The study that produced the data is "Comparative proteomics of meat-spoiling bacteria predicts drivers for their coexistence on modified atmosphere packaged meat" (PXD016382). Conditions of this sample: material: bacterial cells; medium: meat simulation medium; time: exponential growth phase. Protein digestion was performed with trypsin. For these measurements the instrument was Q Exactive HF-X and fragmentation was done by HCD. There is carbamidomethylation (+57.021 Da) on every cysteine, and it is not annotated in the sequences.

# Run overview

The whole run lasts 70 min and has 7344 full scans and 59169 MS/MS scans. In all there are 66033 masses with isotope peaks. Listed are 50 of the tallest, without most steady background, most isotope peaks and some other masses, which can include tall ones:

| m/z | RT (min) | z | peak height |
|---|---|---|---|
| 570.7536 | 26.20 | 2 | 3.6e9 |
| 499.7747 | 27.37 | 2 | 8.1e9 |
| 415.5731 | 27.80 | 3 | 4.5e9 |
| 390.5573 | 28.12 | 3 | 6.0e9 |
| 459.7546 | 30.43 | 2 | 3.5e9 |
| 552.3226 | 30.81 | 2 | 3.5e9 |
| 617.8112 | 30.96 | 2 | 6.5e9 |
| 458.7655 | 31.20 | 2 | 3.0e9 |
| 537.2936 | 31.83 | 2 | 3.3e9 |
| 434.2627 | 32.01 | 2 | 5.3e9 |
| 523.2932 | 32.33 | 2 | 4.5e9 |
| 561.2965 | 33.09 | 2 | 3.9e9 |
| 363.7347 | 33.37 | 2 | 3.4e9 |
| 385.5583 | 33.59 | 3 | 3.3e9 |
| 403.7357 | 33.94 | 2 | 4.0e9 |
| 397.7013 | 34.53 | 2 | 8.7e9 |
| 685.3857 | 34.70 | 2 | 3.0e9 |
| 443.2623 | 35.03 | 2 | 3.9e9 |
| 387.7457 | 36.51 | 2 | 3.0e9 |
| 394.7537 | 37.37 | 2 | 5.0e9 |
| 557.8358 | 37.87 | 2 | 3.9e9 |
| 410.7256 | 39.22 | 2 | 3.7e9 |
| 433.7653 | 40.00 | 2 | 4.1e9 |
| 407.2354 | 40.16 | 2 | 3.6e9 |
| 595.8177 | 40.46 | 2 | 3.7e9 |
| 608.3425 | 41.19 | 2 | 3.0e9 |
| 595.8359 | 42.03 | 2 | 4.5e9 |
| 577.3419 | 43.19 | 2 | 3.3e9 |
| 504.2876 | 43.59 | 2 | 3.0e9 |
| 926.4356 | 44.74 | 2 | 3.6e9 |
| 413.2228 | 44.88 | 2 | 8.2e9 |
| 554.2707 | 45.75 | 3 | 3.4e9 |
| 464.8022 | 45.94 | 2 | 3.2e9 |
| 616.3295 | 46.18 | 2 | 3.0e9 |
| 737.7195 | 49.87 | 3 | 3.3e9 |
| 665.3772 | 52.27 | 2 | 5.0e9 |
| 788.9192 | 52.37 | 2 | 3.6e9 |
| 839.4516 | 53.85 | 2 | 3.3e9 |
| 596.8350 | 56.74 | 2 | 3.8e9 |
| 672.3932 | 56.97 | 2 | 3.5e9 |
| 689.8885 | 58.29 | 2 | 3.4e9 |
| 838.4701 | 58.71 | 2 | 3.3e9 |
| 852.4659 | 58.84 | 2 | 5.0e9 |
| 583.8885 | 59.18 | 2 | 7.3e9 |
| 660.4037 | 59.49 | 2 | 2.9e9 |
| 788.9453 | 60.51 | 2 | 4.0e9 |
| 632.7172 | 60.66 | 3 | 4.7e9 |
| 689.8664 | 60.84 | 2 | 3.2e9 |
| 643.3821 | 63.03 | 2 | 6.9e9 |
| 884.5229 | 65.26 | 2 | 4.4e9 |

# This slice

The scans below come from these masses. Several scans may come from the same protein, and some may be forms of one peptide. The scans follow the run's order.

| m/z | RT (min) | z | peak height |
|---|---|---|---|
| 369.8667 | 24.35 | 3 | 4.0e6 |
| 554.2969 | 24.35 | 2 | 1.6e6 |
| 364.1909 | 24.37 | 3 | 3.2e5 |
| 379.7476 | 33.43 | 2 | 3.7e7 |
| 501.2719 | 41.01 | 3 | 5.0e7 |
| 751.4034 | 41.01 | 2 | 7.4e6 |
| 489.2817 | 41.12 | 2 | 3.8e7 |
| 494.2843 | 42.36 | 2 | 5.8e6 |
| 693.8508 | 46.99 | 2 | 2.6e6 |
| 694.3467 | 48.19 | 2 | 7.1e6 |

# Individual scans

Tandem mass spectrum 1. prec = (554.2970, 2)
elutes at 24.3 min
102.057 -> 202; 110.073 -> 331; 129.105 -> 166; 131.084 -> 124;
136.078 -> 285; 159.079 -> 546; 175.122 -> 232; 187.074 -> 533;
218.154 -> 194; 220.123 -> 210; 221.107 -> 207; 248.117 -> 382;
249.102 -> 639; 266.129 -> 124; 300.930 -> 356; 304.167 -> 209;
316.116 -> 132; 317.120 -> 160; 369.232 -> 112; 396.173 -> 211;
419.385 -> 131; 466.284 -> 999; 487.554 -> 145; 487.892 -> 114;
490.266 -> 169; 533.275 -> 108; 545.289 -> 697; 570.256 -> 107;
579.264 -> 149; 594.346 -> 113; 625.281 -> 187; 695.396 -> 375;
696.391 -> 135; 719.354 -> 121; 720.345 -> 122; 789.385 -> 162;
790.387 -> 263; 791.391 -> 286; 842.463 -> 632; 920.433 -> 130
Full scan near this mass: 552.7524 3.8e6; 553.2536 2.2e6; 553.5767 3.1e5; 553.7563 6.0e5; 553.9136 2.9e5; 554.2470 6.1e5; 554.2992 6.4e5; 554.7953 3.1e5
Putative peptide: QHFTQPPPR [0.99]
Identified fragments: 175.122 = y(1) | 369.232 = y(3) | 466.284 = y(4) | 594.346 = y(5) | 695.396 = y(6) | 842.463 = y(7) | 490.266 = y(8)++ | 266.129 = b(2) | 248.117 = b(2)-H2O | 249.102 = b(2)-NH3 | 396.173 = b(3)-NH3 | 625.281 = b(5)-NH3 | 545.289 = parent-H2O++ | 110.073 = immonium H

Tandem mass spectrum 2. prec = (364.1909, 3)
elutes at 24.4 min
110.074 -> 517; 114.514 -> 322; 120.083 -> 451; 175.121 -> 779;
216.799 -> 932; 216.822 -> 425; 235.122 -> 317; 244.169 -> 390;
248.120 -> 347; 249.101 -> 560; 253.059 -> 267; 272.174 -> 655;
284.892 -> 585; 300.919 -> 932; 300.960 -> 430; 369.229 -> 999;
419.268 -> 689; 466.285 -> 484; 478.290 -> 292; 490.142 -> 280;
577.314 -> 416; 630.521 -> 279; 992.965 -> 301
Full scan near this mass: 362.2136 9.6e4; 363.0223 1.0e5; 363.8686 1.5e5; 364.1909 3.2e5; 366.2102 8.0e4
Compared with scan 1, this peptide measures about 17.03 Da lighter. Recurring here: scan 1's y(1), y(3) and y(4). Moved by the same mass: that scan's b(2) to 249.101.
Putative peptide: (pyro)-QHFTQPPPR [0.99]
Identified fragments: 175.121 = y(1) | 272.174 = y(2) | 369.229 = y(3) | 466.285 = y(4) | 249.101 = b(2) | 577.314 = y(5)-NH3 | 110.074 = immonium H | 120.083 = immonium F

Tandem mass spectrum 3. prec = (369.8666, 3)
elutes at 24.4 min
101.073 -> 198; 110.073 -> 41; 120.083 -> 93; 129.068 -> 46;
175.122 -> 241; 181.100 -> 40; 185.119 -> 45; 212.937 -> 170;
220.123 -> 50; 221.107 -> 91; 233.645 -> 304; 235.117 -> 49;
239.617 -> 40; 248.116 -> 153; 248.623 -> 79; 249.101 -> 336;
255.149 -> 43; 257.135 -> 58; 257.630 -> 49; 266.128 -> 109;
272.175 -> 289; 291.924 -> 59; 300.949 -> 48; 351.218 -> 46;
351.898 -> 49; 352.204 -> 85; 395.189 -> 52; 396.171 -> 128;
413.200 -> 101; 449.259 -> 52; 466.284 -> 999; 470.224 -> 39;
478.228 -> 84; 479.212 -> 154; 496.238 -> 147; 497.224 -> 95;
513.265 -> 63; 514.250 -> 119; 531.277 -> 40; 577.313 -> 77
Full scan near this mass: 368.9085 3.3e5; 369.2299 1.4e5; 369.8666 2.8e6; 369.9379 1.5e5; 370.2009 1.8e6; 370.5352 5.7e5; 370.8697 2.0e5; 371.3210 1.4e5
The same neutral mass as scan 1, in a different charge state and at about the same time. Recurring here: scan 1's b(2), y(1) and y(4).
Putative peptide: QHFTQPPPR [0.99]
Identified fragments: 175.122 = y(1) | 272.175 = y(2) | 185.119 = y(3)++ | 466.284 = y(4) | 233.645 = y(4)++ | 266.128 = b(2) | 413.200 = b(3) | 514.250 = b(4) | 257.630 = b(4)++ | 255.149 = y(2)-NH3 | 351.218 = y(3)-H2O | 352.204 = y(3)-NH3 | 449.259 = y(4)-NH3 | 577.313 = y(5)-NH3 | 248.116 = b(2)-H2O | 249.101 = b(2)-NH3 | 395.189 = b(3)-H2O | 396.171 = b(3)-NH3 | 496.238 = b(4)-H2O | 497.224 = b(4)-NH3 | 248.623 = b(4)-H2O++ | 101.073 = a(1) | 110.073 = immonium H | 120.083 = immonium F

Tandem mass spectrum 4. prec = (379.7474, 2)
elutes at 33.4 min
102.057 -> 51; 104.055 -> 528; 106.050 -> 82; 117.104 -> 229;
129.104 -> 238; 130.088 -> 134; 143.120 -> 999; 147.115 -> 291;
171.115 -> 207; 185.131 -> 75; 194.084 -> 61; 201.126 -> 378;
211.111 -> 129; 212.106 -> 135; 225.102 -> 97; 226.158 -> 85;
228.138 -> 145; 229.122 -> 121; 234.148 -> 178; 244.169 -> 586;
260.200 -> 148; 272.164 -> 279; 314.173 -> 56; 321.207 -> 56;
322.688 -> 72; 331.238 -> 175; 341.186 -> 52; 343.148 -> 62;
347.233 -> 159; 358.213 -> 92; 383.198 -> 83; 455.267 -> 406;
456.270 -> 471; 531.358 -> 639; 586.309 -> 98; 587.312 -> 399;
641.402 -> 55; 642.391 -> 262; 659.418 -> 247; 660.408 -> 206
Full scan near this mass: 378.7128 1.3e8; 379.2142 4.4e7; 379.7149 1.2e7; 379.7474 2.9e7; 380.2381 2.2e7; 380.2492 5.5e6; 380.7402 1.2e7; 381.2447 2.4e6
Putative peptide: VQSIALK [0.90]
Identified fragments: 147.115 = y(1) | 260.200 = y(2) | 331.238 = y(3) | 531.358 = y(5) | 659.418 = y(6) | 228.138 = b(2) | 129.104 = y(1)-H2O | 130.088 = y(1)-NH3 | 641.402 = y(6)-H2O | 642.391 = y(6)-NH3 | 321.207 = y(6)-H2O++ | 211.111 = b(2)-NH3 | 272.164 = int. SIA

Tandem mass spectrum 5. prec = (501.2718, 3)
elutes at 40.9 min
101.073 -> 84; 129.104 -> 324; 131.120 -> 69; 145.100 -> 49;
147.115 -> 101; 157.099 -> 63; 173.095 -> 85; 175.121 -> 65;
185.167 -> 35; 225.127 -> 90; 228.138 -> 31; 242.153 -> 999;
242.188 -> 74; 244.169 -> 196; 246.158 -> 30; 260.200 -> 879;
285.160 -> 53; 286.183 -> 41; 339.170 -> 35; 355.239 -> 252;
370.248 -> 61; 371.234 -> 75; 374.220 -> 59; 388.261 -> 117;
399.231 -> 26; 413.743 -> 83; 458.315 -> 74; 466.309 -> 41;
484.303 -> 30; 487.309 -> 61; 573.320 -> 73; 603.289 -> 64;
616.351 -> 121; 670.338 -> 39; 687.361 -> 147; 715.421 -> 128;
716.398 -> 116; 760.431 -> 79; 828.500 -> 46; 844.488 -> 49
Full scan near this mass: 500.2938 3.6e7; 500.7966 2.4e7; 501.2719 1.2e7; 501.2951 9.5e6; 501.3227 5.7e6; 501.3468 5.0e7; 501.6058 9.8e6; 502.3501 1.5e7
Putative peptide: KLDMDLVNAQQAR [0.90]
Identified fragments: 175.121 = y(1) | 246.158 = y(2) | 374.220 = y(3) | 573.320 = y(5) | 687.361 = y(6) | 242.188 = b(2) | 603.289 = b(5) | 670.338 = y(6)-NH3 | 101.073 = immonium Q

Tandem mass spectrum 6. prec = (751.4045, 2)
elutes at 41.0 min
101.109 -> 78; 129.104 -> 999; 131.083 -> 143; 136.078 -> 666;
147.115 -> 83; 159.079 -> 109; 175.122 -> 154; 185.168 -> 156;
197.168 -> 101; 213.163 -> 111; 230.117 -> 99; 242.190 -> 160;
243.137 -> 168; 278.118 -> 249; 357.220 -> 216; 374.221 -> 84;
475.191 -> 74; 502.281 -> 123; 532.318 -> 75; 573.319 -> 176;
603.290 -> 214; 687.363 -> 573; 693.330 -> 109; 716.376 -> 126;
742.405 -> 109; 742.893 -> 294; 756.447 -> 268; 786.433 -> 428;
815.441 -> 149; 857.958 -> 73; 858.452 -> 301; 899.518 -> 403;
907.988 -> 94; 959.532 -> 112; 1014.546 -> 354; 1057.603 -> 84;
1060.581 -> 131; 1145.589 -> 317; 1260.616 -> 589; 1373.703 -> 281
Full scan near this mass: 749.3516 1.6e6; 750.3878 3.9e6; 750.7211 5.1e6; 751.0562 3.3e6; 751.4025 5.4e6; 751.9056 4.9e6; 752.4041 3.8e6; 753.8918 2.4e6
Same neutral mass as scan 5, in a different charge state and at about the same time. The peaks in common include scan 5's b(2), b(5), y(1), y(3), y(5) and y(6).
Putative peptide: KLDMDLVNAQQAR [0.99]
Identified fragments: 175.122 = y(1) | 374.221 = y(3) | 502.281 = y(4) | 573.319 = y(5) | 687.363 = y(6) | 786.433 = y(7) | 899.518 = y(8) | 1014.546 = y(9) | 1145.589 = y(10) | 1260.616 = y(11) | 1373.703 = y(12) | 242.190 = b(2) | 357.220 = b(3) | 603.290 = b(5) | 716.376 = b(6) | 815.441 = b(7) | 101.109 = a(1) | 742.405 = parent-H2O++ | 742.893 = parent-NH3++ | 185.168 = int. LV-CO | 213.163 = int. LV | 475.191 = int. LDMD

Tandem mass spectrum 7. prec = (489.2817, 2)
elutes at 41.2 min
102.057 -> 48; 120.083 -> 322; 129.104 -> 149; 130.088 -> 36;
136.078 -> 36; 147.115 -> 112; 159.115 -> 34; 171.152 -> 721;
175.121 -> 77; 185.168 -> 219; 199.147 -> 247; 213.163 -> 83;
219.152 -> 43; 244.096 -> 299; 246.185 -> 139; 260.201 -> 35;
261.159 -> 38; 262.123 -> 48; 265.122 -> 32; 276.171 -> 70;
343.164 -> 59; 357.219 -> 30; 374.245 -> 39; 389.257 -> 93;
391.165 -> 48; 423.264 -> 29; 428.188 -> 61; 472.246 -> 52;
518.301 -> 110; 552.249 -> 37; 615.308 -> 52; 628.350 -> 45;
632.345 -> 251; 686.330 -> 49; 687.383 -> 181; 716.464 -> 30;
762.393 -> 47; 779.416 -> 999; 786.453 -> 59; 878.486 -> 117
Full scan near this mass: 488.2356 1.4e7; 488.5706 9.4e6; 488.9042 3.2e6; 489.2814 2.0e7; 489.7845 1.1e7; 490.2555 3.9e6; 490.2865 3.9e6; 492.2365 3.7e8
Putative peptide: VVFNEITR [0.99]
Identified fragments: 175.121 = y(1) | 276.171 = y(2) | 389.257 = y(3) | 518.301 = y(4) | 632.345 = y(5) | 779.416 = y(6) | 878.486 = y(7) | 199.147 = b(2) | 762.393 = y(6)-NH3 | 171.152 = a(2) | 244.096 = int. NE | 262.123 = int. FN | 391.165 = int. FNE | 102.057 = immonium E | 120.083 = immonium F

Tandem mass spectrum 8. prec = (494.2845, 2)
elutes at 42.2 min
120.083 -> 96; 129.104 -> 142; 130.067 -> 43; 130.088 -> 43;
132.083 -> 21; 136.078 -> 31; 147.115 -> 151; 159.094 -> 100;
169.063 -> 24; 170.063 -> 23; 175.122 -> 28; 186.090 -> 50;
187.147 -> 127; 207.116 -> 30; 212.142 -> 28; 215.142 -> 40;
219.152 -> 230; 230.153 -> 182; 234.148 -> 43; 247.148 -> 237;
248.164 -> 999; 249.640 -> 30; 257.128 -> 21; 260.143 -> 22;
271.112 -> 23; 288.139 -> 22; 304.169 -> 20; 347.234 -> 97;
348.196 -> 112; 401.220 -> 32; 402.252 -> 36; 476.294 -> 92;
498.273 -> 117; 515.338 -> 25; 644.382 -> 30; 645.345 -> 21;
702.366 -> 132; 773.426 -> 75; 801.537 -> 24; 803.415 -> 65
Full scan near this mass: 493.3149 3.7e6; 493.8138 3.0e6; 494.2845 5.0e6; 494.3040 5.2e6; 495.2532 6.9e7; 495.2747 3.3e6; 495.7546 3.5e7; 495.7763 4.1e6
Putative peptide: TLEEIGIGR [0.55]; or TLEVQLER [0.30]
Identified fragments (top candidate): 175.122 = y(1) | 402.252 = y(4) | 515.338 = y(5) | 644.382 = y(6) | 773.426 = y(7) | 215.142 = b(2) | 187.147 = a(2)

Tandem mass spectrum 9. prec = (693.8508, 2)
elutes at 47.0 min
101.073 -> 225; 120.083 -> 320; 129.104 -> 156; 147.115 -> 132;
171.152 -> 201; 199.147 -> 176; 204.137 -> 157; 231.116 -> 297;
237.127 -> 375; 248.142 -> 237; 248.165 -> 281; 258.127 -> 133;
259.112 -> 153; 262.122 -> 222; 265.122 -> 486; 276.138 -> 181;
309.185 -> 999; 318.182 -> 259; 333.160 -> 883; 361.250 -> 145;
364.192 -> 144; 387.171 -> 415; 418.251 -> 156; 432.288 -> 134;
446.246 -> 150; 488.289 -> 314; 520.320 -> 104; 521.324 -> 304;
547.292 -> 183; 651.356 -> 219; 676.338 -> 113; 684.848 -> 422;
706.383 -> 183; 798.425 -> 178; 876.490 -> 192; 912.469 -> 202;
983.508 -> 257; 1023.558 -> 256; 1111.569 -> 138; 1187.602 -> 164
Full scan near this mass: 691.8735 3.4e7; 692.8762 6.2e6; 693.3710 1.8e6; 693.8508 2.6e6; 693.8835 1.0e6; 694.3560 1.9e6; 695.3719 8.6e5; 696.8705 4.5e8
Putative peptide: QFQANFYGLNGK [0.99]
Identified fragments: 147.115 = y(1) | 204.137 = y(2) | 318.182 = y(3) | 488.289 = y(5) | 651.356 = y(6) | 798.425 = y(7) | 912.469 = y(8) | 983.508 = y(9) | 1111.569 = y(10) | 276.138 = b(2) | 129.104 = y(1)-H2O | 258.127 = b(2)-H2O | 259.112 = b(2)-NH3 | 387.171 = b(3)-NH3 | 101.073 = a(1) | 248.142 = a(2) | 684.848 = parent-H2O++ | 333.160 = int. ANF | 120.083 = immonium F

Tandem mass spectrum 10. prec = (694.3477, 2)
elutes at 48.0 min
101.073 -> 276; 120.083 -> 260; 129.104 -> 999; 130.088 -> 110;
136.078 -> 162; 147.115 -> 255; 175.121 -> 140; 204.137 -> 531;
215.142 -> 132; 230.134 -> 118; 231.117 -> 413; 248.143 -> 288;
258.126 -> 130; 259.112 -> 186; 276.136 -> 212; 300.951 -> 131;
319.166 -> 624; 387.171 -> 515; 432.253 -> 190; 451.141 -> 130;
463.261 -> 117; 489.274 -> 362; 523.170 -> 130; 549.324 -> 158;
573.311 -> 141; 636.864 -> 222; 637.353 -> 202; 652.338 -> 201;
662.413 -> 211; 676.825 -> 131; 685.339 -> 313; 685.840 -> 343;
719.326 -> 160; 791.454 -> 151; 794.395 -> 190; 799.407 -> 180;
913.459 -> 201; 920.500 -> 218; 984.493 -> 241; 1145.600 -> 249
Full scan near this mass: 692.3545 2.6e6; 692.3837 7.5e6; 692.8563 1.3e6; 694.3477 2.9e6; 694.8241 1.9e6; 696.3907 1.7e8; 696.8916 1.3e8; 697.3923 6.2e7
Relative to scan 9, this peptide measures about 0.99 Da heavier. Recurring here: that scan's b(2), y(1) and y(2). Moved by the same mass: scan 9's y(5) to 489.274, y(6) to 652.338, y(7) to 799.407, y(8) to 913.459, y(9) to 984.493.
Putative peptide: QFQANFYGLN(deam)GK [0.99]
Identified fragments: 147.115 = y(1) | 204.137 = y(2) | 319.166 = y(3) | 432.253 = y(4) | 489.274 = y(5) | 652.338 = y(6) | 799.407 = y(7) | 913.459 = y(8) | 984.493 = y(9) | 276.136 = b(2) | 129.104 = y(1)-H2O | 130.088 = y(1)-NH3 | 258.126 = b(2)-H2O | 259.112 = b(2)-NH3 | 387.171 = b(3)-NH3 | 719.326 = b(6)-NH3 | 101.073 = a(1) | 248.143 = a(2) | 685.339 = parent-H2O++ | 685.840 = parent-NH3++ | 120.083 = immonium F | 136.078 = immonium Y

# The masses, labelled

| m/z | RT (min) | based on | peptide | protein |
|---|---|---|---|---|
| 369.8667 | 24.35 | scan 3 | QHFTQPPPR | topA |
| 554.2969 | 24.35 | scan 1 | QHFTQPPPR | topA |
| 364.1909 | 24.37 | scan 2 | (pyro)-QHFTQPPPR | topA |
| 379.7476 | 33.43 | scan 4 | VQSIALK | topA |
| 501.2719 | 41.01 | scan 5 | KLDMDLVNAQQAR | topA |
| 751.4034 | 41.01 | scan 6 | KLDMDLVNAQQAR | topA |
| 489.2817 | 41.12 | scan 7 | VVFNEITR | topA |
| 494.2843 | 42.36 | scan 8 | TLEEIGIGR (uncertain) | topA, if the peptide is right |
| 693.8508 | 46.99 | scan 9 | QFQANFYGLNGK | topA |
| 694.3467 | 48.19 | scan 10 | QFQANFYGLN(deam)GK | topA |

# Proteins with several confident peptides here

- Scans 1, 2, 3, 4, 5, 6, 7, 9 and 10: 5 peptides of DNA topoisomerase 1 (topA, A0A1D2KVS2). These scans cover residues 108-115, 127-139, 167-173, 203-214 and 451-459 of its 692 residues. Scan 8 may belong here too.